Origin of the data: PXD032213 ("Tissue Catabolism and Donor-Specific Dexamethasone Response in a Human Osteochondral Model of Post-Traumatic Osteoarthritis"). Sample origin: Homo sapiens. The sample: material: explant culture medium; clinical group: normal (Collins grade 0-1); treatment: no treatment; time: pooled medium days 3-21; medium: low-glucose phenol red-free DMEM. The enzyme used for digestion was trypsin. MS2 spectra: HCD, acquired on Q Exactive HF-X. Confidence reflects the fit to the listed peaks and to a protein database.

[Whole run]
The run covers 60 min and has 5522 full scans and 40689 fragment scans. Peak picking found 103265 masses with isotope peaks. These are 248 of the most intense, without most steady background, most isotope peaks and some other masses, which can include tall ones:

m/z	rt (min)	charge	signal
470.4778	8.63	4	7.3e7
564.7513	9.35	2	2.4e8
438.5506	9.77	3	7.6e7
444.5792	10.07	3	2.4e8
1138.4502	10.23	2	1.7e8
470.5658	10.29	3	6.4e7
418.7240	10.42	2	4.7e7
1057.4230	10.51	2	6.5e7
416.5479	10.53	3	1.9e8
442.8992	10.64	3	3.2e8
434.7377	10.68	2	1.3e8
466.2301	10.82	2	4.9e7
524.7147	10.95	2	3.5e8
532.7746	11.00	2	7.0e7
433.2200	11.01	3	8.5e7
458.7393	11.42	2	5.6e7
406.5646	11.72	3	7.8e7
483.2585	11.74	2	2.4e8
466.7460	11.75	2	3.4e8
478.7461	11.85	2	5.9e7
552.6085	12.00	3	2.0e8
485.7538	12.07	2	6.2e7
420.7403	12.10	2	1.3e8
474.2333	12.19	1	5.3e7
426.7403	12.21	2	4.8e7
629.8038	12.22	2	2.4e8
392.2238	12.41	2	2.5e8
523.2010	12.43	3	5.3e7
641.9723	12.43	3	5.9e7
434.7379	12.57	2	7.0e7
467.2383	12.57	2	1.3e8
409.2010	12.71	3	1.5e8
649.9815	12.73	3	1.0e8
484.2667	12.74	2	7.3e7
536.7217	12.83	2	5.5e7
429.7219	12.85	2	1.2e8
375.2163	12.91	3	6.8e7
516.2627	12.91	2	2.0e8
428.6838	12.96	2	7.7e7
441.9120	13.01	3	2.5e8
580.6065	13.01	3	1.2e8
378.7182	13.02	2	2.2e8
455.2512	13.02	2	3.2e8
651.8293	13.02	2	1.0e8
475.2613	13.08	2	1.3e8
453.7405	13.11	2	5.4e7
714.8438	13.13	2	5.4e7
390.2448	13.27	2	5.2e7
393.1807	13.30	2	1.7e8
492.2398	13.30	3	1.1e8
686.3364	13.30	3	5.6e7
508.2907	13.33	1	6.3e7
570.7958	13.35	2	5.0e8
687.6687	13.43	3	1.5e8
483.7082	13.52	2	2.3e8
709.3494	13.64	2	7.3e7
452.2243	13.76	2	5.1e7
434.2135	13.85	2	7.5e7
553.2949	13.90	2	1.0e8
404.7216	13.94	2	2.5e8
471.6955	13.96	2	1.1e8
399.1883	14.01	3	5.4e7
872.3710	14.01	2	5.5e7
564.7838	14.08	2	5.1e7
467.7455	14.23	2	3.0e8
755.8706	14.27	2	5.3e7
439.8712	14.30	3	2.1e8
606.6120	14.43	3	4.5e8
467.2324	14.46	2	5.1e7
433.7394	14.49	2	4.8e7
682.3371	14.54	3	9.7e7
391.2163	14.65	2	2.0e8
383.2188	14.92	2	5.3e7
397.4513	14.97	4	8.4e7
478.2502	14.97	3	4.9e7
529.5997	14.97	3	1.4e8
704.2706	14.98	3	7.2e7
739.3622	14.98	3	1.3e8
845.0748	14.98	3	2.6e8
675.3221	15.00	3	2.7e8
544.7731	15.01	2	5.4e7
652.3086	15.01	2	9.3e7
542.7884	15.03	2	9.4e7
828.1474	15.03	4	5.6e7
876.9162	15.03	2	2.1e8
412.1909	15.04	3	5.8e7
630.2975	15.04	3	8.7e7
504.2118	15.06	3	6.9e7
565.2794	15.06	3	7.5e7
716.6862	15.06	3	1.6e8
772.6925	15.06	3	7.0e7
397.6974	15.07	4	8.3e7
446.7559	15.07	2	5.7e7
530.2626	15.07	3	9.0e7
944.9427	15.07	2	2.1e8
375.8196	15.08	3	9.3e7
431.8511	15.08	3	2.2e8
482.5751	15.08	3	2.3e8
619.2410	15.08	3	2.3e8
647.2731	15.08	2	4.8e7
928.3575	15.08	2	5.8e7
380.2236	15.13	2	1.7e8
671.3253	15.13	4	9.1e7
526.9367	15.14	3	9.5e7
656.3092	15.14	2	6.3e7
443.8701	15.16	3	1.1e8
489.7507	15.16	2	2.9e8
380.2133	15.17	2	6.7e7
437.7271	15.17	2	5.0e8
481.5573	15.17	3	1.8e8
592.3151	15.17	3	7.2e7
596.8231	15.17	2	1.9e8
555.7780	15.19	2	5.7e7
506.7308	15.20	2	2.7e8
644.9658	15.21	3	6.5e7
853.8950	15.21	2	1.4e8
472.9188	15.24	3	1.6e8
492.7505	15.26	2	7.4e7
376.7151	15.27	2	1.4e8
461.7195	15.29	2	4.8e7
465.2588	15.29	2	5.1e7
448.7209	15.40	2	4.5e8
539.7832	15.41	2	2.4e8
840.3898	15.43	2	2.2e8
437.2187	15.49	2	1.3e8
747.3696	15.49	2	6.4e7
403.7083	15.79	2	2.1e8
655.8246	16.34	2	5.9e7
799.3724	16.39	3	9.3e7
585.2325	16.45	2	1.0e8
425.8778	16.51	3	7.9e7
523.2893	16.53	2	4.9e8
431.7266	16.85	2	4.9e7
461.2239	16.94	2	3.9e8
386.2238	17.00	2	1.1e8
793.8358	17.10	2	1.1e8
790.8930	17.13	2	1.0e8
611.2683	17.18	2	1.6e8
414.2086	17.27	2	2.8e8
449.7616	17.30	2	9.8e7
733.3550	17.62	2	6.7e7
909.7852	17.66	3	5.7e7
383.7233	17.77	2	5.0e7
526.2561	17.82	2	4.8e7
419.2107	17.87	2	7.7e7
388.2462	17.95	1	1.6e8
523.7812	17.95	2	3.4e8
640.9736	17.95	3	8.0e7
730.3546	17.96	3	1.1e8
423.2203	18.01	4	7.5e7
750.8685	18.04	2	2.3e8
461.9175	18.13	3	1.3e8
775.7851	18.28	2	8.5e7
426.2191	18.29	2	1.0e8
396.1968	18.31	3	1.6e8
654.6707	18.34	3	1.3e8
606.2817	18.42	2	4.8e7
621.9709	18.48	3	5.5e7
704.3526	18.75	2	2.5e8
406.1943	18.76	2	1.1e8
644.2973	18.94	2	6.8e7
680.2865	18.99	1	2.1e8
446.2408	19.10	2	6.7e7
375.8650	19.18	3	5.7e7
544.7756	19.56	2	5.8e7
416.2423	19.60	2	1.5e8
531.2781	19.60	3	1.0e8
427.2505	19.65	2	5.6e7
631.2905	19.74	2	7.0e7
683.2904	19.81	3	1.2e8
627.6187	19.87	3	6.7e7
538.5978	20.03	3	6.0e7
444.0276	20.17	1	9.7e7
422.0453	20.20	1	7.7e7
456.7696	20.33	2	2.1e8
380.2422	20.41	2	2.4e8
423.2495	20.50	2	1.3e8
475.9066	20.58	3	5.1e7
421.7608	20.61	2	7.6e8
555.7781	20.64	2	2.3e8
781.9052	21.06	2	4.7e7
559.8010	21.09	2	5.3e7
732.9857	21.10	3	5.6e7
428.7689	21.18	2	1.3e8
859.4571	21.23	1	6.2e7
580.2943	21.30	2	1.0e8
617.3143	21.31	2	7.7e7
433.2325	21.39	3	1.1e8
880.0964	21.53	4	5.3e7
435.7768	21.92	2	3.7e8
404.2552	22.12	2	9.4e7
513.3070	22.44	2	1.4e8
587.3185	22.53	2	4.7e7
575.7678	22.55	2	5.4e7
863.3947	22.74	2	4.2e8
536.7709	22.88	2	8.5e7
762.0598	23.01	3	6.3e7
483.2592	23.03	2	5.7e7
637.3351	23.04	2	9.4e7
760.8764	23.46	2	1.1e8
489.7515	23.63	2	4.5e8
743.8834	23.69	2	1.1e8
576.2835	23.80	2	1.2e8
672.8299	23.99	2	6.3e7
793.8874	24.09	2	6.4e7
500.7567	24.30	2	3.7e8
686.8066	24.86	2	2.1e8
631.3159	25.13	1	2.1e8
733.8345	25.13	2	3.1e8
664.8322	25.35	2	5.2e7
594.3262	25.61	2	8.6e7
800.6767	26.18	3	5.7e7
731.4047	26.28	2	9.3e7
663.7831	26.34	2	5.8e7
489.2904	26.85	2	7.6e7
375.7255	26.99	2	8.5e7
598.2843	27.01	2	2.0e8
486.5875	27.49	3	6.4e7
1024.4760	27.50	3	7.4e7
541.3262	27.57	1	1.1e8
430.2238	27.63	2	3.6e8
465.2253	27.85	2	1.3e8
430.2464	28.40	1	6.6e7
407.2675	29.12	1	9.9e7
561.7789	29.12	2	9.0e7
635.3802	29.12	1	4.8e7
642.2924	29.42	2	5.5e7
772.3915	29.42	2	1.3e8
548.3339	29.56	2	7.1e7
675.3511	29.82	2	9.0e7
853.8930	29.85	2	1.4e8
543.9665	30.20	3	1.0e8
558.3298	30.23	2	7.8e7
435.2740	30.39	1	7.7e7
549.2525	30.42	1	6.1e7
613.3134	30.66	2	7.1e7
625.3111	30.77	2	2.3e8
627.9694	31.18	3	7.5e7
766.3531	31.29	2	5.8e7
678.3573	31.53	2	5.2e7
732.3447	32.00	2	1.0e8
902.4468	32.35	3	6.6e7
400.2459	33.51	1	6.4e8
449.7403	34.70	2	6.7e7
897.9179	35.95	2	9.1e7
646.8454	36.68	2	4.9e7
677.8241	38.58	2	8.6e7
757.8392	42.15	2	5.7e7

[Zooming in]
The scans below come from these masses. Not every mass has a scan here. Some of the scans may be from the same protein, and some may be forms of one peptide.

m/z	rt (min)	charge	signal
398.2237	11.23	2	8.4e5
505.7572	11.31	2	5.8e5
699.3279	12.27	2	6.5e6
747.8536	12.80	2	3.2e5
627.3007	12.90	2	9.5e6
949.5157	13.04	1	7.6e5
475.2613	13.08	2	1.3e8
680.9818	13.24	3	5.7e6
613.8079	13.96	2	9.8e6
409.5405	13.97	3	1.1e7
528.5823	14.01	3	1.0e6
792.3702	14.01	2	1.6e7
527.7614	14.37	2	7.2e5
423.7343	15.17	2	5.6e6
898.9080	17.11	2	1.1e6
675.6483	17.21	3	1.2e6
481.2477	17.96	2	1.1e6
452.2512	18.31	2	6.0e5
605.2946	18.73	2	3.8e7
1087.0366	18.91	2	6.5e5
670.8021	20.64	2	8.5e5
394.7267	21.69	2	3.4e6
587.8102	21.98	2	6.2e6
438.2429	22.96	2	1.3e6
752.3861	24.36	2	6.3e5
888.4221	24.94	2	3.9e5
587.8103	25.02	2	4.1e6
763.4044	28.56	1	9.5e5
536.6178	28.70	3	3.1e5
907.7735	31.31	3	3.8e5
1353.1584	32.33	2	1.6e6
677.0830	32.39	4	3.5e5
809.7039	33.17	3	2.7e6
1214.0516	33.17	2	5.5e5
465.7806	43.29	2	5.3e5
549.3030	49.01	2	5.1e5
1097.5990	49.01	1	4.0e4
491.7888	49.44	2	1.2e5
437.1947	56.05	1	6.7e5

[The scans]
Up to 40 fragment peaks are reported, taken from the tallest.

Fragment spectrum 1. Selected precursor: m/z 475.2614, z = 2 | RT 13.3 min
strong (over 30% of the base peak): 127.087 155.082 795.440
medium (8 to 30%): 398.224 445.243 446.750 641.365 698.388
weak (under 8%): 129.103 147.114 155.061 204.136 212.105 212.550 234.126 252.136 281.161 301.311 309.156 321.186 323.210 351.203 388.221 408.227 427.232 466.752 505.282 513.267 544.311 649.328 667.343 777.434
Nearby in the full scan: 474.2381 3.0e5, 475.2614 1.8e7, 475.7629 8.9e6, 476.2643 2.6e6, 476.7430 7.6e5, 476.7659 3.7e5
Best candidate: GPPGPVGPSGK
P(correct): 99%
Peak annotations: 127.087: a2, 795.440: y9, 155.082: b2, 698.388: y8, 445.243: y5, 641.365: y7, 446.750: y10²⁺, 398.224: y9²⁺, 388.221: y4, 309.156: b4, 777.434: y9-H2O, 252.136: b3, 544.311: y6, 321.186: y7²⁺, 408.227: PGPVG internal, 505.282: b6, 351.203: PGPV internal, 147.114: y1, 427.232: y5-H2O, 234.126: b3-H2O, 204.136: y2, 129.103: y1-H2O, 281.161: a4, 466.752: precursor-NH3²⁺

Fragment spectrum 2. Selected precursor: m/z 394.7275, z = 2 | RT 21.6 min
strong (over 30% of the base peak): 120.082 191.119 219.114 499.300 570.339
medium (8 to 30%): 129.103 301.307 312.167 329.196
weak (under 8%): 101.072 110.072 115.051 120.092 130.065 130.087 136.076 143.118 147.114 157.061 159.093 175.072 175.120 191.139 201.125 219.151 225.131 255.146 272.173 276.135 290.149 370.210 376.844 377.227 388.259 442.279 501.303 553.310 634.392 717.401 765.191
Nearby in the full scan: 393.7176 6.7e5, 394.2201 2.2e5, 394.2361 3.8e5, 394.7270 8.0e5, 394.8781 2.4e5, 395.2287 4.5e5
Best candidate: AFAGLGPR
P(correct): 99%
Peak annotations: 191.119: a2, 120.082: F immonium, 570.339: y6, 499.300: y5, 219.114: b2, 329.196: y3, 312.167: y3-NH3, 175.120: y1, 255.146: y2-NH3, 442.279: y4, 717.401: y7, 553.310: y6-NH3, 272.173: y2, 276.135: FAG internal, 290.149: b3

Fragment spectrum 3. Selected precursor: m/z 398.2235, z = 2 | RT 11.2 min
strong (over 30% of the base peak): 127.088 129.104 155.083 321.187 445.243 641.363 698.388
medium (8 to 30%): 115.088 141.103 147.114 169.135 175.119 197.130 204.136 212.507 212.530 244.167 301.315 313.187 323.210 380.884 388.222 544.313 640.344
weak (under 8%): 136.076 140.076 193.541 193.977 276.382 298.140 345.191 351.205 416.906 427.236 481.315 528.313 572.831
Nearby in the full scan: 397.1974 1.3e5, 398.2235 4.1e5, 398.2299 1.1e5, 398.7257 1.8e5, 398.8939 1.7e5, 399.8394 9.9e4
Against scan 1, this peptide measures about 154.08 Da lighter. Recurring here: scan 1's y1, y2, y4, y5, y6, y7, y7²⁺ and y8. Moved by the same mass: scan 1's b4 to 155.083 (b2 here), b6 to 351.205 (b4 here).
Best candidate: PGPVGPSGK
P(correct): 99%
Peak annotations: 698.388: y8, 445.243: y5, 321.187: y7²⁺, 155.083: b2, 127.088: a2, 641.363: y7, 129.104: y1-H2O, 169.135: PV-CO internal, 544.313: y6, 388.222: y4, 204.136: y2, 323.210: a4, 147.114: y1, 197.130: PV internal, 427.236: y5-H2O, 351.205: b4

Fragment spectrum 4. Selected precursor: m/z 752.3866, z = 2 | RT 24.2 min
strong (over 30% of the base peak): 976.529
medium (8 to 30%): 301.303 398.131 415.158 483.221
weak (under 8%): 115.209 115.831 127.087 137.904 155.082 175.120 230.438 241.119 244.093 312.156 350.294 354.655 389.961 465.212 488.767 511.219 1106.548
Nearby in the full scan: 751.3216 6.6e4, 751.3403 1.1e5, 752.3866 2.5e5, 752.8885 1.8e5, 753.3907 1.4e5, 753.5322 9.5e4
Best candidate: DGANGIP(+15.99)GPIGPP(+15.99)GPR
P(correct): 30%
Peak annotations: 976.529: y10, 398.131: b5-NH3, 415.158: b5, 511.219: b6-NH3, 175.120: y1, 244.093: b3, 488.767: y10²⁺, 155.082: GP internal, 127.087: GP-CO internal

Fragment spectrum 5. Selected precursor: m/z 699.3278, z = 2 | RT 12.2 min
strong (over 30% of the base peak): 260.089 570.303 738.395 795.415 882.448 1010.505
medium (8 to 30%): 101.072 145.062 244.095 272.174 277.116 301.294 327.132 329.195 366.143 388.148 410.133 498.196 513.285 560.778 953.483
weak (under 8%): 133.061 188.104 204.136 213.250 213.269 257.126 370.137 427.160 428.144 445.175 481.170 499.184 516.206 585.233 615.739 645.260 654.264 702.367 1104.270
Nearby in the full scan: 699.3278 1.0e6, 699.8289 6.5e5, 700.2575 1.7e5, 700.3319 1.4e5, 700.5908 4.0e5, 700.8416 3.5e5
Best candidate: SGDQGASGPAGPSGPR
P(correct): 99%
Peak annotations: 882.448: y10, 795.415: y9, 1010.505: y12, 738.395: y8, 570.303: y6, 260.089: b3, 953.483: y11, 244.095: DQ internal, 513.285: y5, 498.196: b6-H2O, 388.148: b4, 329.195: y3, 560.778: y13-H2O²⁺, 145.062: b2, 101.072: Q immonium, 272.174: y2, 499.184: b6-NH3, 427.160: b5-H2O, 516.206: b6, 257.126: QGA internal, 428.144: b5-NH3, 585.233: b7-H2O, 445.175: b5, 370.137: b4-H2O

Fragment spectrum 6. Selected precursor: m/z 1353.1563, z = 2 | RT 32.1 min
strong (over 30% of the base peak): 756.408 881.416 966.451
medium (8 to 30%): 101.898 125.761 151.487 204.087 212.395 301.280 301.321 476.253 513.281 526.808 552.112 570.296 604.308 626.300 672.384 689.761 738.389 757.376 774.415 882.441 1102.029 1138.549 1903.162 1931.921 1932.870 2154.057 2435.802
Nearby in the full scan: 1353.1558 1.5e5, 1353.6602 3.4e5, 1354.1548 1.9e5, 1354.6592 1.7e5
Best candidate: GFTGLQGLP(+15.99)GPP(+15.99)GPSGDQGASGPAGPSGPR
P(correct): 35%
Peak annotations: 966.451: y22²⁺, 881.416: y20²⁺, 756.408: b8-H2O, 882.441: y10, 1138.549: y13, 570.296: y6, 738.389: y8, 1931.921: y22, 774.415: b8, 513.281: y5, 476.253: b5, 757.376: b8-NH3, 604.308: b6

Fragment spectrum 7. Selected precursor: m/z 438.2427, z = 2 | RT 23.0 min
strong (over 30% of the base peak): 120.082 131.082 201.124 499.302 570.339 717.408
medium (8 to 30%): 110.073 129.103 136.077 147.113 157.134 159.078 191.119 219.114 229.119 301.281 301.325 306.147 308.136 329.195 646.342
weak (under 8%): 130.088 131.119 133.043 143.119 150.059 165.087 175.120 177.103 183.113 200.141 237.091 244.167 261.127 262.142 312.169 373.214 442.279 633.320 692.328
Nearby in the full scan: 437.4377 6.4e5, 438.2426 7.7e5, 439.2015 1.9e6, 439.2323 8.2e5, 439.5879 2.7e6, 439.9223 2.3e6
Compared with scan 2, the neutral mass is about 87.03 Da heavier. Recurring here: that scan's y1, y3, y4, y5, y6 and y7. Shifted by that mass: scan 2's b2 to 306.147 (b3 here).
Best candidate: SAFAGLGPR
P(correct): 99%
Peak annotations: 120.082: F immonium, 499.302: y5, 570.339: y6, 131.082: a2, 717.408: y7, 159.078: b2, 329.195: y3, 191.119: AF-CO internal, 219.114: AF internal, 306.147: b3, 312.169: y3-NH3, 175.120: y1, 442.279: y4

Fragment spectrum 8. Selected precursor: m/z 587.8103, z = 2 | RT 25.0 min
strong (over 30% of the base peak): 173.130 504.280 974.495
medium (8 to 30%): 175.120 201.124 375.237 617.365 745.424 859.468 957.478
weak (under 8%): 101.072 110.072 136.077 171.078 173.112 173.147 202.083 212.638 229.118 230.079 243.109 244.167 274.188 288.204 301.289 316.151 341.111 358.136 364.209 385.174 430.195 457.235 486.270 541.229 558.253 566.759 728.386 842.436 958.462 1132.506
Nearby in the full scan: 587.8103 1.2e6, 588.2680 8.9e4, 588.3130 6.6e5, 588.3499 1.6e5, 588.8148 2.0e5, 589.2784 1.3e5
Best candidate: SLN(+0.98)NQIESIR
P(correct): 99%
Peak annotations: 173.130: a2, 974.495: y8, 504.280: y4, 617.365: y5, 201.124: b2, 175.120: y1, 375.237: y3, 859.468: y7, 745.424: y6, 316.151: b3, 230.079: N(+0.98)N internal, 288.204: y2, 358.136: N(+0.98)NQ internal, 430.195: b4, 364.209: y6-H2O²⁺, 541.229: b5-NH3, 842.436: y7-NH3, 101.072: Q immonium, 558.253: b5, 486.270: y4-H2O, 243.109: NQ internal, 229.118: LN(+0.98) internal, 202.083: N(+0.98)N-CO internal

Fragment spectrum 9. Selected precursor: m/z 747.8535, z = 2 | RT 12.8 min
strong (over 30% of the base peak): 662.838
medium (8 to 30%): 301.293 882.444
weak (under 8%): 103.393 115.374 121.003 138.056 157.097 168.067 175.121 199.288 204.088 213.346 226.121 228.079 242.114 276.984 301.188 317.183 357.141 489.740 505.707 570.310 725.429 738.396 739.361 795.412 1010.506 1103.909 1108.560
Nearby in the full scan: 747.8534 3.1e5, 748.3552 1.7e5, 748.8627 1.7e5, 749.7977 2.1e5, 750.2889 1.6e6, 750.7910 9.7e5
Against scan 5, the neutral mass is about 97.05 Da heavier. The peaks in common include scan 5's y6, y8, y9, y10 and y12. Shifted by that mass: scan 5's b2 to 242.114 (b3 here), b3 to 357.141 (b4 here).
Best candidate: PSGDQGASGPAGPSGPR
P(correct): 99%
Peak annotations: 882.444: y10, 795.412: y9, 1010.506: y12, 357.141: b4, 570.310: y6, 175.121: y1, 738.396: y8, 157.097: a2, 226.121: GPA internal, 242.114: b3

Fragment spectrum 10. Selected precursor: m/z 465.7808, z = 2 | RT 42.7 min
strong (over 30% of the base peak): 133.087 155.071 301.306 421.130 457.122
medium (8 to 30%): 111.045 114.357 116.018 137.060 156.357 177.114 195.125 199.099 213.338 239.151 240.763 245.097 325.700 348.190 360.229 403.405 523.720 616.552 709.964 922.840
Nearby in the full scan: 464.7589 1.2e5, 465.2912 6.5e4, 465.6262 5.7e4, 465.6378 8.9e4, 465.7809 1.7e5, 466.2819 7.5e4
Best candidate: no reliable match

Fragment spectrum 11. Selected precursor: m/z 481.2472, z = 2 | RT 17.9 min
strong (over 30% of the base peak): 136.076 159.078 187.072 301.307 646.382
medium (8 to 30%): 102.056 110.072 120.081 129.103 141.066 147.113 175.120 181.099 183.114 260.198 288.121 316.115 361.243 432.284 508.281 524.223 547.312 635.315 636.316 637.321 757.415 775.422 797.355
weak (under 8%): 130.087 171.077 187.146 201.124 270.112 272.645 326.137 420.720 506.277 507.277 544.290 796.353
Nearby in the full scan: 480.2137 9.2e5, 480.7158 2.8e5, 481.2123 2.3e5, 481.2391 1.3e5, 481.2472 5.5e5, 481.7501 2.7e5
Best candidate: DAEVDATLK
P(correct): 99%
Peak annotations: 159.078: a2, 187.072: b2, 646.382: y6, 547.312: y5, 775.422: y7, 102.056: E immonium, 432.284: y4, 129.103: y1-H2O, 361.243: y3, 316.115: b3, 147.113: y1, 757.415: y7-H2O, 260.198: y2, 288.121: a3, 130.087: y1-NH3

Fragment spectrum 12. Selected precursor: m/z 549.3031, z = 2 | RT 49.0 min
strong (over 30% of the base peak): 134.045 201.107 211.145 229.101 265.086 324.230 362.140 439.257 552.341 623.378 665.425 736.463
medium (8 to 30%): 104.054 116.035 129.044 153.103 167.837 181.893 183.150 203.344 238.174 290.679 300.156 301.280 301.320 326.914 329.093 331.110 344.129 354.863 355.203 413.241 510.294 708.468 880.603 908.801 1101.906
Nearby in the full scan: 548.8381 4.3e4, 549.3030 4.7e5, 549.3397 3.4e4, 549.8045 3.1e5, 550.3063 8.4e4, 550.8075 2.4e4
Best candidate: LPIIDIAPMD
P(correct): 99%
Peak annotations: 362.140: y3, 736.463: b7, 201.107: PM-CO internal, 439.257: PIID internal, 134.045: y1, 552.341: b5, 229.101: PM internal, 623.378: PIIDIA internal, 324.230: b3, 211.145: b2, 265.086: y2, 665.425: b6, 183.150: a2, 413.241: IDIA internal, 708.468: a7, 104.054: M immonium, 300.156: DIA internal, 116.035: y1-H2O, 344.129: y3-H2O

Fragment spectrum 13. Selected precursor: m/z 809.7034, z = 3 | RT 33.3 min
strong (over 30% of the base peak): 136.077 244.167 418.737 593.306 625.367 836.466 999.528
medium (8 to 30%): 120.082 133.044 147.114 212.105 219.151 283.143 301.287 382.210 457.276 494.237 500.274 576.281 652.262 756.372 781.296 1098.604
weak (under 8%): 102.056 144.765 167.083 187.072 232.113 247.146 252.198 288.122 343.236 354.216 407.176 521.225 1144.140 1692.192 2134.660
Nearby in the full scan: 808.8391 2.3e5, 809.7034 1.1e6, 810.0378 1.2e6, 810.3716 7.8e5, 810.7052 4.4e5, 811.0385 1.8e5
Best candidate: VFC(+57.02)NMETGETC(+57.02)VYPNPANVPK
P(correct): 99%
Peak annotations: 836.466: y8, 136.077: Y immonium, 244.167: y2, 593.306: PNPANV internal, 999.528: y9, 625.367: y6, 418.737: y8²⁺, 212.105: PN internal, 133.044: C(cam) immonium, 219.151: a2, 500.274: y9²⁺, 283.143: NPA internal, 494.237: PNPAN internal, 382.210: PANV internal, 652.262: b5, 120.082: F immonium, 1098.604: y10, 457.276: y4, 147.114: y1, 781.296: b6, 187.072: GE internal, 407.176: b3, 102.056: E immonium, 288.122: ETG internal, 521.225: b4, 343.236: y3, 247.146: b2

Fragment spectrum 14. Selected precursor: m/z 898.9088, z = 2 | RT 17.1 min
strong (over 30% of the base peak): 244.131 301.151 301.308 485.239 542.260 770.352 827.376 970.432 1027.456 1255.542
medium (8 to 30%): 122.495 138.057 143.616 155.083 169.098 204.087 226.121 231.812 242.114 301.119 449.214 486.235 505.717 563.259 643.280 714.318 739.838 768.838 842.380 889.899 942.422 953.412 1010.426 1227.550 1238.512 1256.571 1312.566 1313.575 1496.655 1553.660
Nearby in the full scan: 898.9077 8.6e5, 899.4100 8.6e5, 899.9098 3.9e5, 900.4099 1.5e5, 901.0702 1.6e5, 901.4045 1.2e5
Best candidate: QGDRGEAGAQGPMGPSGPAG
P(correct): 99%
Peak annotations: 244.131: y3, 542.260: y7, 485.239: y6, 970.432: b10, 301.151: y4, 827.376: y10, 1255.542: b13, 1027.456: b11, 770.352: y9, 155.083: GP internal, 1313.575: b14 13C, 1227.550: a13, 842.380: b9, 1312.566: b14, 889.899: precursor-H2O²⁺, 169.098: PA internal, 1010.426: b11-NH3, 226.121: y3-H2O, 714.318: b7, 768.838: b17-NH3²⁺, 1238.512: b13-NH3, 505.717: b11-NH3²⁺, 1496.655: b16, 953.412: b10-NH3, 643.280: b6, 1553.660: b17, 301.119: b3, 739.838: b16-H2O²⁺, 242.114: GPS internal

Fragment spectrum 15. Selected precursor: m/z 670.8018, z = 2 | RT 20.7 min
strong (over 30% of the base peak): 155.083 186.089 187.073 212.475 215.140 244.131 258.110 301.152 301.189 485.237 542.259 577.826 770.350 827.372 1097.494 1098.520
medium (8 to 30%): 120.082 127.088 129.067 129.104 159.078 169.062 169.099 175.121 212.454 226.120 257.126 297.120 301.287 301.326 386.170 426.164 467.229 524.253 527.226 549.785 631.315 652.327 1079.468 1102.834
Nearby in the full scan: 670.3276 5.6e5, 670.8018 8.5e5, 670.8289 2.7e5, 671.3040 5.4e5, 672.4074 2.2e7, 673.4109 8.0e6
Against scan 14, this peptide measures about 456.21 Da lighter. Shared peaks include scan 14's y3, y4, y6, y7, y9 and y10. Moved by the same mass: scan 14's b7 to 258.110 (b3 here), b9 to 386.170 (b5 here).
Best candidate: GEAGAQGPMGPSGPAG
P(correct): 99%
Peak annotations: 244.131: y3, 186.089: QG internal, 187.073: b2, 542.259: y7, 301.152: y4, 485.237: y6, 827.372: y10, 770.350: y9, 155.083: GP internal, 258.110: b3, 169.062: b2-H2O, 129.067: y2-H2O, 226.120: y3-H2O, 257.126: GAQ internal, 386.170: b5, 127.088: GP-CO internal, 169.099: PA internal, 467.229: y6-H2O, 159.078: a2, 1079.468: b13-H2O, 297.120: b4-H2O, 524.253: y7-H2O

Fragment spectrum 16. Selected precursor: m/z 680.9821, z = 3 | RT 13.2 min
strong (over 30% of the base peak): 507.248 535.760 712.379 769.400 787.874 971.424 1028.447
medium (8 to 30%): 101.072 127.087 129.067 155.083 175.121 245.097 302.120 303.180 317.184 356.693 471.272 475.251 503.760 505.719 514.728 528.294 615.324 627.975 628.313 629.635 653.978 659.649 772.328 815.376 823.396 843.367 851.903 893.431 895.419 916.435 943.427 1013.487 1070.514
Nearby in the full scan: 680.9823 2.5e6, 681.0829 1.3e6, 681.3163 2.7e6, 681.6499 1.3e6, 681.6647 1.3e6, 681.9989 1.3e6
Best candidate: Q(+0.98)GDRGEAGAQGPM(+15.99)GPSGPAGAR
P(correct): 90%
Peak annotations: 769.400: y9, 712.379: y8, 507.248: y11²⁺, 971.424: b10, 1028.447: b11, 535.760: y12²⁺, 659.649: precursor-CH4SO³⁺, 843.367: b9, 528.294: y6, 127.087: GP-CO internal, 471.272: y5, 155.083: GP internal, 356.693: y8²⁺, 503.760: y12-CH4SO²⁺, 245.097: PM(+15.99) internal, 101.072: Q immonium, 615.324: y7, 772.328: b8, 943.427: a10, 175.121: y1, 475.251: y11-CH4SO²⁺, 129.067: AG internal, 514.728: b11²⁺, 1013.487: y11, 916.435: y10, 505.719: b11-H2O²⁺, 302.120: GPM(+15.99) internal, 815.376: a9, 1070.514: y12, 303.180: y3

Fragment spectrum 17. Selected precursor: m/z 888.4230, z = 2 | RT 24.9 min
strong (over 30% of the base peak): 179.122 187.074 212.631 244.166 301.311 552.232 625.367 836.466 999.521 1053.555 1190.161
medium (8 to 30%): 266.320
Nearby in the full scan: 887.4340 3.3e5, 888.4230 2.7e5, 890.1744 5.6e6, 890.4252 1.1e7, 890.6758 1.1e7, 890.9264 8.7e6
Relative to scan 13, the neutral mass is about 651.26 Da lighter. Shared peaks include that scan's y2, y6, y8 and y9.
Best candidate: ETGETC(+57.02)VYPNPANVPK
P(correct): 90%
Peak annotations: 836.466: y8, 999.521: y9, 244.166: y2, 625.367: y6

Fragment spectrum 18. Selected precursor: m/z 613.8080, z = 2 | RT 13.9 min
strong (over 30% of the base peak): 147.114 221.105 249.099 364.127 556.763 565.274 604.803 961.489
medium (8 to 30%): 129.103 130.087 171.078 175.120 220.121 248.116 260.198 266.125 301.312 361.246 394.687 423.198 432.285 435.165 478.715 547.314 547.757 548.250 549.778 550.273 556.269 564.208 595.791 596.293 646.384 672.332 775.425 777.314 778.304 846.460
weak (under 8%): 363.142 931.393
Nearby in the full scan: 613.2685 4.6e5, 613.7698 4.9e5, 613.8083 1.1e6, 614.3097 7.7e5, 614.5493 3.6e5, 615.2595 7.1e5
Relative to scan 11, the neutral mass is about 265.12 Da heavier. Shared peaks include scan 11's y1, y2, y3, y4, y5, y6 and y7.
Best candidate: QHDAEVDATLK
P(correct): 99%
Peak annotations: 604.803: precursor-H2O²⁺, 249.099: b2-NH3, 961.489: y9, 147.114: y1, 364.127: b3-NH3, 129.103: y1-H2O, 432.285: y4, 564.208: b5-NH3, 248.116: b2-H2O, 435.165: b4-NH3, 549.778: y10²⁺, 846.460: y8, 646.384: y6, 260.198: y2, 130.087: y1-NH3, 775.425: y7, 547.314: y5, 778.304: b7-NH3, 266.125: b2, 777.314: b7-H2O, 361.246: y3, 363.142: b3-H2O

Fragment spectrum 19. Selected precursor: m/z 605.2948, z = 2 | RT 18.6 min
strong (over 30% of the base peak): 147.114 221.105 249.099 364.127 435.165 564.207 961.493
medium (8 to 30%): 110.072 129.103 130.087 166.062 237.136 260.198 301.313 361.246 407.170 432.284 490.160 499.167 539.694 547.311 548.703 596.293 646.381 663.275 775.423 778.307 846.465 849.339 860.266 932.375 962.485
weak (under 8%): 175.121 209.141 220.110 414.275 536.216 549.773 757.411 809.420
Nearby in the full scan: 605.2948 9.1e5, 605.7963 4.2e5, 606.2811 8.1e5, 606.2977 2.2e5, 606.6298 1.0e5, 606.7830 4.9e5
Compared with scan 18, this peptide measures about 17.03 Da lighter. The peaks in common include scan 18's y3, y4, y5, y6, y7, y8, y9 and y10²⁺. Shifted by that mass: that scan's b2 to 249.099.
Best candidate: (-17.03)-QHDAEVDATLK
P(correct): 99%
Peak annotations: 249.099: b2, 364.127: b3, 221.105: a2, 564.207: b5, 147.114: y1, 435.165: b4, 961.493: y9, 775.423: y7, 260.198: y2, 432.284: y4, 646.381: y6, 596.293: precursor-H2O²⁺, 846.465: y8, 547.311: y5, 778.307: b7, 129.103: y1-H2O, 130.087: y1-NH3, 361.246: y3, 110.072: H immonium, 932.375: b9-H2O, 663.275: b6, 407.170: a4, 849.339: b8, 536.216: a5, 549.773: y10²⁺, 757.411: y7-H2O, 414.275: y4-H2O

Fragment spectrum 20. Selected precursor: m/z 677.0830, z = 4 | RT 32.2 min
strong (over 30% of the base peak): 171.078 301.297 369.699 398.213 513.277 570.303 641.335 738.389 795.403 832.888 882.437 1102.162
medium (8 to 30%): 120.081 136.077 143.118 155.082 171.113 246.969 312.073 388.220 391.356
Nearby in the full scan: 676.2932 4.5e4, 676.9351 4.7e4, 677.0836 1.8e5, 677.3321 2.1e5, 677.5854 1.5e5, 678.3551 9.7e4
Best candidate: GFTGLQGLP(+15.99)GPP(+15.99)GPSGDQGASGPAGPSGPR
P(correct): 35%
Peak annotations: 369.699: y8²⁺, 738.389: y8, 513.277: y5, 570.303: y6, 832.888: y19²⁺, 641.335: y7, 398.213: y9²⁺, 882.437: y10, 171.078: P(+15.99)G internal, 795.403: y9, 120.081: F immonium, 171.113: GL internal, 143.118: GL-CO internal, 155.082: GP internal

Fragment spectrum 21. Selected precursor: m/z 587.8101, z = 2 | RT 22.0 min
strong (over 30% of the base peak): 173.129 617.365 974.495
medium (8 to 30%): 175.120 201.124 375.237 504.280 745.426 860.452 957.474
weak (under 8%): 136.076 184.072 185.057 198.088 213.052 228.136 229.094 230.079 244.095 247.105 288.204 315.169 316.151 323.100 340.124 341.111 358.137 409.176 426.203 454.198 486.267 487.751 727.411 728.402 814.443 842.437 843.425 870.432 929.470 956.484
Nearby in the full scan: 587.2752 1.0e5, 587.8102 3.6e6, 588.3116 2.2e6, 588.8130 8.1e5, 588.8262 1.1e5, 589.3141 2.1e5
Same precursor as scan 8, but 3 min earlier. A modification may sit on another residue here, which would move the fragments between the two sites. The peaks in common include that scan's b2, y1, y2, y3, y4, y5, y6 and y8.
Best candidate: SLNN(+0.98)QIESIR
P(correct): 99%
Peak annotations: 173.129: a2, 974.495: y8, 617.365: y5, 860.452: y7, 201.124: b2, 504.280: y4, 745.426: y6, 375.237: y3, 175.120: y1, 957.474: y8-NH3, 358.137: NN(+0.98)Q internal, 244.095: N(+0.98)Q internal, 487.751: y8²⁺, 728.402: y6-NH3, 956.484: y8-H2O, 230.079: NN(+0.98) internal, 315.169: b3, 843.425: y7-NH3, 727.411: y6-H2O, 228.136: LN internal, 288.204: y2, 486.267: y4-H2O, 842.437: y7-H2O

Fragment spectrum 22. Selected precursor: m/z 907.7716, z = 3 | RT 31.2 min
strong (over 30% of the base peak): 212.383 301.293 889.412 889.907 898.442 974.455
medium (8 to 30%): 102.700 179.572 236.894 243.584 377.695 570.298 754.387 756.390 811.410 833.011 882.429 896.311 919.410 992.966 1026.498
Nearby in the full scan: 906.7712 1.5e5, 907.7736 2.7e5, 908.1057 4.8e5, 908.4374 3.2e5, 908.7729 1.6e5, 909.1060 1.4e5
Best candidate: GFTGLQGLP(+15.99)GPP(+15.99)GPSGDQGASGP(+15.99)AGPSGPR
P(correct): 30%
Peak annotations: 889.907: y20²⁺ 13C, 974.455: y22²⁺, 889.412: y20²⁺, 898.442: y10, 754.387: y8, 811.410: y9, 570.298: y6, 1026.498: y12, 377.695: y8²⁺

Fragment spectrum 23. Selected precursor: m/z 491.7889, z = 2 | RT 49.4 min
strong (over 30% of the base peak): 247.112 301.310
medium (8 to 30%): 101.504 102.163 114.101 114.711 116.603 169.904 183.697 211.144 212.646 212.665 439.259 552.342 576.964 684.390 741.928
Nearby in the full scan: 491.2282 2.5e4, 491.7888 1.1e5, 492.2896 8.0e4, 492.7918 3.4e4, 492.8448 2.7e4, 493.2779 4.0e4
Relative to scan 12, the neutral mass is about 115.03 Da lighter. Shared peaks include scan 12's b2 and b5. Shifted by that mass: scan 12's y3 to 247.112 (y2 here).
Best candidate: LPIIDIAPM
P(correct): 75%
Peak annotations: 247.112: y2, 552.342: b5, 439.259: PIID internal, 211.144: b2

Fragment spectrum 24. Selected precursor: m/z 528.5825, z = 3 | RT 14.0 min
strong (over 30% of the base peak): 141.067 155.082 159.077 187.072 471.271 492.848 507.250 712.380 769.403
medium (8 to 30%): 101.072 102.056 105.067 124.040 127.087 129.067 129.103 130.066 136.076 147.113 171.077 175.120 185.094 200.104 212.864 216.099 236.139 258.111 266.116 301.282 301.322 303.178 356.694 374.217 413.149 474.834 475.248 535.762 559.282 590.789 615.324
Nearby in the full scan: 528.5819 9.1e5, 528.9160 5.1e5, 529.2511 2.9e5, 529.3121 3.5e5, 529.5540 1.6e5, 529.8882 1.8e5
Compared with scan 16, this peptide measures about 457.20 Da lighter. The peaks in common include scan 16's y3, y5, y7, y8, y8²⁺, y9, y11²⁺ and y12²⁺.
Best candidate: GEAGAQGPM(+15.99)GPSGPAGAR
P(correct): 99%
Peak annotations: 187.072: b2, 769.403: y9, 159.077: a2, 712.380: y8, 471.271: y5, 155.082: GP internal, 507.250: y11²⁺, 615.324: y7, 175.120: y1, 127.087: GP-CO internal, 535.762: y12²⁺, 356.694: y8²⁺, 258.111: b3, 101.072: Q immonium, 590.789: y13-H2O²⁺, 129.067: AG internal, 303.178: y3, 200.104: AQ internal, 374.217: y4, 102.056: E immonium, 475.248: y11-CH4SO²⁺, 185.094: PS internal, 236.139: y5²⁺

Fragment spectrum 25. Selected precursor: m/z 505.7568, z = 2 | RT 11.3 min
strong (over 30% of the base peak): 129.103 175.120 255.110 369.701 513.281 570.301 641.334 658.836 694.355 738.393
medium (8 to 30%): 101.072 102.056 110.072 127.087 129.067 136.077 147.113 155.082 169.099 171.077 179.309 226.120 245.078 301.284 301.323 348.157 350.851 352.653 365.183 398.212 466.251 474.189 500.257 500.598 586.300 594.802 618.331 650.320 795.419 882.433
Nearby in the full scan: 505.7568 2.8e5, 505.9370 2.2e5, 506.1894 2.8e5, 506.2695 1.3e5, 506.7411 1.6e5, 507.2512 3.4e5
Against scan 5, the neutral mass is about 387.14 Da lighter. The peaks in common include that scan's y5, y6, y8 and y9. Shifted by that mass: scan 5's b6 to 129.067 (b2 here).
Best candidate: GASGPAGPSGPR
P(correct): 99%
Peak annotations: 570.301: y6, 369.701: y8²⁺, 738.393: y8, 513.281: y5, 641.334: y7, 255.110: b4-H2O, 175.120: y1, 129.067: b2, 101.072: a2, 127.087: GP-CO internal, 155.082: GP internal, 398.212: y9²⁺, 795.419: y9, 169.099: PA internal, 226.120: GPA internal

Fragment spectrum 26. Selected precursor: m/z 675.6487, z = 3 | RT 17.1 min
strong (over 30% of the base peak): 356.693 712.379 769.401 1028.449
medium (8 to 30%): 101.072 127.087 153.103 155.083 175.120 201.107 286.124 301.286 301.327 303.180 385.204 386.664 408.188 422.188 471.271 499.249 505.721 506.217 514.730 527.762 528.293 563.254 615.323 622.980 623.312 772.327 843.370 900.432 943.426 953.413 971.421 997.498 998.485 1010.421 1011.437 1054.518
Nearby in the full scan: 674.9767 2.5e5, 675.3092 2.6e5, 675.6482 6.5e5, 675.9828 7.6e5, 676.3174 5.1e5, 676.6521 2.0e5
Relative to scan 16, the neutral mass is about 16.00 Da lighter. The peaks in common include scan 16's y1, y3, y5, y6, y7, y8, y8²⁺ and y9. Shifted by that mass, divided by the ion's charge: that scan's y10 to 900.432, y11 to 997.498, y11²⁺ to 499.249, y12 to 1054.518, y12²⁺ to 527.762.
Best candidate: Q(+0.98)GDRGEAGAQGPMGPSGPAGAR
P(correct): 95%
Peak annotations: 712.379: y8, 769.401: y9, 356.693: y8²⁺, 1028.449: b11, 528.293: y6, 514.730: b11²⁺, 499.249: y11²⁺, 843.370: b9, 1054.518: y12, 155.083: GP internal, 997.498: y11, 127.087: GP-CO internal, 900.432: y10, 971.421: b10, 615.323: y7, 101.072: Q immonium, 175.120: y1, 527.762: y12²⁺, 505.721: b11-H2O²⁺, 563.254: b12²⁺, 286.124: GPM internal, 772.327: b8, 471.271: y5, 422.188: b9²⁺, 385.204: y9²⁺, 303.180: y3, 506.217: b11-NH3²⁺, 943.426: a10, 386.664: b8²⁺, 953.413: b10-H2O

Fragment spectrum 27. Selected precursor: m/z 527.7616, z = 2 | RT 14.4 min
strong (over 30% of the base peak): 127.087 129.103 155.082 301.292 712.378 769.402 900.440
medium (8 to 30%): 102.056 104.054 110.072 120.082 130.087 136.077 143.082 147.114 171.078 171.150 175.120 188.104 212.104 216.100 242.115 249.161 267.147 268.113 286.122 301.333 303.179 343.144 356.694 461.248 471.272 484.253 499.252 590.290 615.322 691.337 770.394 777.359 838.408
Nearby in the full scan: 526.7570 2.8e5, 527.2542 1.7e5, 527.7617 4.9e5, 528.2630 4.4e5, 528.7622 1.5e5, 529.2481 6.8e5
Against scan 24, this peptide measures about 529.22 Da lighter. Shared peaks include that scan's y1, y3, y5, y7, y8, y8²⁺ and y9.
Best candidate: GPMGPSGPAGAR
P(correct): 99%
Peak annotations: 155.082: b2, 769.402: y9, 712.378: y8, 127.087: a2, 900.440: y10, 104.054: M immonium, 175.120: y1, 356.694: y8²⁺, 268.113: b3-H2O, 343.144: b4, 242.115: GPS internal, 615.322: y7, 286.122: b3, 499.252: y11²⁺, 303.179: y3, 471.272: y5

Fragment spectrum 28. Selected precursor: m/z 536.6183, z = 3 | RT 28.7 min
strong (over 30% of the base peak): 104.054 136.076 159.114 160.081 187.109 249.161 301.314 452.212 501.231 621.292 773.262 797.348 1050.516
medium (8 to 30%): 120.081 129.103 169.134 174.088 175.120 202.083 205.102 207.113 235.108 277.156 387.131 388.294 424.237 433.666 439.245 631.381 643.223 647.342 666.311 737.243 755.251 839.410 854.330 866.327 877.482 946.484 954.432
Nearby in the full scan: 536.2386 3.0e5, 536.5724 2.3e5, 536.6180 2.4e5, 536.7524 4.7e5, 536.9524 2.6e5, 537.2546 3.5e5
Best candidate: NSIAYLDEAAGN(+0.98)LKK
P(correct): 65%
Peak annotations: 136.076: Y immonium, 946.484: y9, 202.083: b2, 388.294: y3, 174.088: a2, 129.103: y1-H2O, 631.381: y6, 647.342: y12²⁺

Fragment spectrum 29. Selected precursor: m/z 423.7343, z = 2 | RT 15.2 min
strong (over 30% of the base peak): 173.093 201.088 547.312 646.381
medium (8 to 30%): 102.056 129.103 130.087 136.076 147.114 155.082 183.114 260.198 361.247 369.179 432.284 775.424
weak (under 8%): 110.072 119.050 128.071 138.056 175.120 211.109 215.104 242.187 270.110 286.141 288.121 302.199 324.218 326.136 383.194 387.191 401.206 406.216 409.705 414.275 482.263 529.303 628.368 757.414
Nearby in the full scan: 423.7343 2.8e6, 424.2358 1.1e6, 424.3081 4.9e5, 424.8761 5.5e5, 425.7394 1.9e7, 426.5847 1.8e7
Relative to scan 11, this peptide measures about 115.03 Da lighter. Recurring here: that scan's y1, y2, y3, y4, y5, y6 and y7. Shifted by that mass: scan 11's b3 to 201.088 (b2 here).
Best candidate: AEVDATLK
P(correct): 99%
Peak annotations: 173.093: a2, 201.088: b2, 646.381: y6, 547.312: y5, 102.056: E immonium, 432.284: y4, 147.114: y1, 129.103: y1-H2O, 260.198: y2, 361.247: y3, 130.087: y1-NH3, 775.424: y7, 288.121: DAT internal, 387.191: VDAT internal, 270.110: DAT-H2O internal, 757.414: y7-H2O, 286.141: VDA internal, 414.275: y4-H2O, 628.368: y6-H2O, 215.104: VD internal, 401.206: DATL internal, 242.187: y2-H2O, 529.303: y5-H2O

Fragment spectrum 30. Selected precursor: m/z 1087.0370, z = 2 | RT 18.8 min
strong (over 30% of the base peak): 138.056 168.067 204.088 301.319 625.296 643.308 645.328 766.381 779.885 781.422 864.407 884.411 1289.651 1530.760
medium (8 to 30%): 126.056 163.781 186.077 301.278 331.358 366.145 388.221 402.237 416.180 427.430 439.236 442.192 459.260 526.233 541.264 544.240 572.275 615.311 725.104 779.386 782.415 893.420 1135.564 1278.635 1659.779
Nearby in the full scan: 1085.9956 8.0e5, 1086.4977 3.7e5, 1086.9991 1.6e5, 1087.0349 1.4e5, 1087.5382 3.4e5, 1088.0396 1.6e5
Best candidate: GETGAVGAP(+15.99)GAPGPP(+15.99)GSPGPAGPTGK
P(correct): 30%
Other possibilities: GETGAVGAP(+15.99)GAP(+15.99)GPPGSPGPAGPTGK (5%)
Peak annotations for the leading candidate: 1289.651: y15, 781.422: y9, 645.328: y15²⁺, 1530.760: y18, 643.308: b8, 625.296: b8-H2O, 884.411: b11, 1135.564: y13, 416.180: b5, 615.311: a8, 459.260: y5, 402.237: y4, 572.275: b7

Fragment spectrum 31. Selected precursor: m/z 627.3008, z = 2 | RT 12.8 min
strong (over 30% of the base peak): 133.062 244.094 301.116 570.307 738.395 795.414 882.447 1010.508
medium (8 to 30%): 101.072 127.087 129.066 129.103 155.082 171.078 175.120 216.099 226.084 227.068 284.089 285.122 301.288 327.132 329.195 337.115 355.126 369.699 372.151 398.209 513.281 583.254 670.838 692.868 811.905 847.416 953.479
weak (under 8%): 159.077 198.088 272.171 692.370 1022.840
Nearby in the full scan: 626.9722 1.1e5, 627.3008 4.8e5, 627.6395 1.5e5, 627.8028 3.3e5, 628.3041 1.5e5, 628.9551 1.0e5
Against scan 5, the neutral mass is about 144.05 Da lighter. Recurring here: that scan's y3, y5, y6, y8, y9, y10, y11 and y12. Moved by the same mass: that scan's b4 to 244.094 (b2 here), b5 to 301.116 (b3 here), b6 to 372.151 (b4 here).
Best candidate: DQGASGPAGPSGPR
P(correct): 99%
Peak annotations: 882.447: y10, 301.116: b3, 1010.508: y12, 795.414: y9, 244.094: b2, 738.395: y8, 570.307: y6, 513.281: y5, 227.068: b2-NH3, 127.087: GP-CO internal, 372.151: b4, 216.099: a2, 226.084: b2-H2O, 369.699: y8²⁺, 953.479: y11, 155.082: GP internal, 355.126: b4-NH3, 284.089: b3-NH3, 175.120: y1, 398.209: y9²⁺, 329.195: y3, 129.066: GA internal, 101.072: Q immonium, 272.171: y2, 159.077: AS internal

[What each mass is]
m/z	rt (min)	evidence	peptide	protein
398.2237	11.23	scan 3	PGPVGPSGK	COL2A1 (or a close relative)
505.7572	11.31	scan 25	GASGPAGPSGPR	COL2A1
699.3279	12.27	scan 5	SGDQGASGPAGPSGPR	COL2A1
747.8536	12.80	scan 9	PSGDQGASGPAGPSGPR	COL2A1
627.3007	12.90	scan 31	DQGASGPAGPSGPR	COL2A1
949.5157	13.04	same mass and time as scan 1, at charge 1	GPPGPVGPSGK	COL2A1 (or a close relative)
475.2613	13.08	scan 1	GPPGPVGPSGK	COL2A1 (or a close relative)
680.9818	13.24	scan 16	Q(+0.98)GDRGEAGAQGPM(+15.99)GPSGPAGAR	COL2A1
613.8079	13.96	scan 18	QHDAEVDATLK	COL2A1
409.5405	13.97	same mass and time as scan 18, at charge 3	QHDAEVDATLK	COL2A1
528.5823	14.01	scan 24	GEAGAQGPM(+15.99)GPSGPAGAR	COL2A1
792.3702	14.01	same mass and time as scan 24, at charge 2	GEAGAQGPM(+15.99)GPSGPAGAR	COL2A1
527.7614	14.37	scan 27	GPMGPSGPAGAR	COL2A1
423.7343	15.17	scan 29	AEVDATLK	COL2A1
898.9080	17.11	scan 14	QGDRGEAGAQGPMGPSGPAG	COL2A1
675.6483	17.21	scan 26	Q(+0.98)GDRGEAGAQGPMGPSGPAGAR	COL2A1
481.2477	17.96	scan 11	DAEVDATLK	COL2A1
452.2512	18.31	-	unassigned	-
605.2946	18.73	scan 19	(-17.03)-QHDAEVDATLK	COL2A1
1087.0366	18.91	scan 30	GETGAVGAP(+15.99)GAPGPP(+15.99)GSPGPAGPTGK (only a guess)	COL2A1, if the peptide is right
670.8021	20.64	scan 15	GEAGAQGPMGPSGPAG	COL2A1
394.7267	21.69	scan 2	AFAGLGPR	COL2A1
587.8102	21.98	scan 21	SLNN(+0.98)QIESIR	COL2A1
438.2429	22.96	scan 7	SAFAGLGPR	COL2A1
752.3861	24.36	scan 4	DGANGIP(+15.99)GPIGPP(+15.99)GPR (only a guess)	COL2A1, if the peptide is right
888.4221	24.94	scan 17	ETGETC(+57.02)VYPNPANVPK	COL2A1
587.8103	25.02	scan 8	SLN(+0.98)NQIESIR	COL2A1
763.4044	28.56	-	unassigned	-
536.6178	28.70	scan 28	NSIAYLDEAAGN(+0.98)LKK (uncertain)	COL2A1, if the peptide is right
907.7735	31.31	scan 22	GFTGLQGLP(+15.99)GPP(+15.99)GPSGDQGASGP(+15.99)AGPSGPR (only a guess)	COL2A1, if the peptide is right
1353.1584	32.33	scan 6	GFTGLQGLP(+15.99)GPP(+15.99)GPSGDQGASGPAGPSGPR (only a guess)	COL2A1, if the peptide is right
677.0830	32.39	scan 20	GFTGLQGLP(+15.99)GPP(+15.99)GPSGDQGASGPAGPSGPR (only a guess)	COL2A1, if the peptide is right
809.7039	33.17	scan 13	VFC(+57.02)NMETGETC(+57.02)VYPNPANVPK	COL2A1
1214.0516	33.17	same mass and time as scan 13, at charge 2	VFC(+57.02)NMETGETC(+57.02)VYPNPANVPK	COL2A1
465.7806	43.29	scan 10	unassigned	-
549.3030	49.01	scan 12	LPIIDIAPMD	COL2A1
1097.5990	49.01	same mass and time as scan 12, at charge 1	LPIIDIAPMD	COL2A1
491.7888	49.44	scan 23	LPIIDIAPM (uncertain)	COL2A1, if the peptide is right
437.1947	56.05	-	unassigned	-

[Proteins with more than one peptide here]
- Scans 1, 2, 3, 5, 7, 8, 9, 11, 12, 13, 14, 15, 16, 17, 18, 19, 21, 24, 25, 26, 27, 29 and 31: 20 peptides of Collagen alpha-1(II) chain (COL2A1, P02458). These scans cover residues 1085-1106, 1147-1174, 1221-1229, 1250-1270, 1313-1333 and 1460-1469 of its 1487 residues. 2 of the peptides could also come from a close relative. Scans 4, 6, 20, 22, 23, 28 and 30 may belong here too.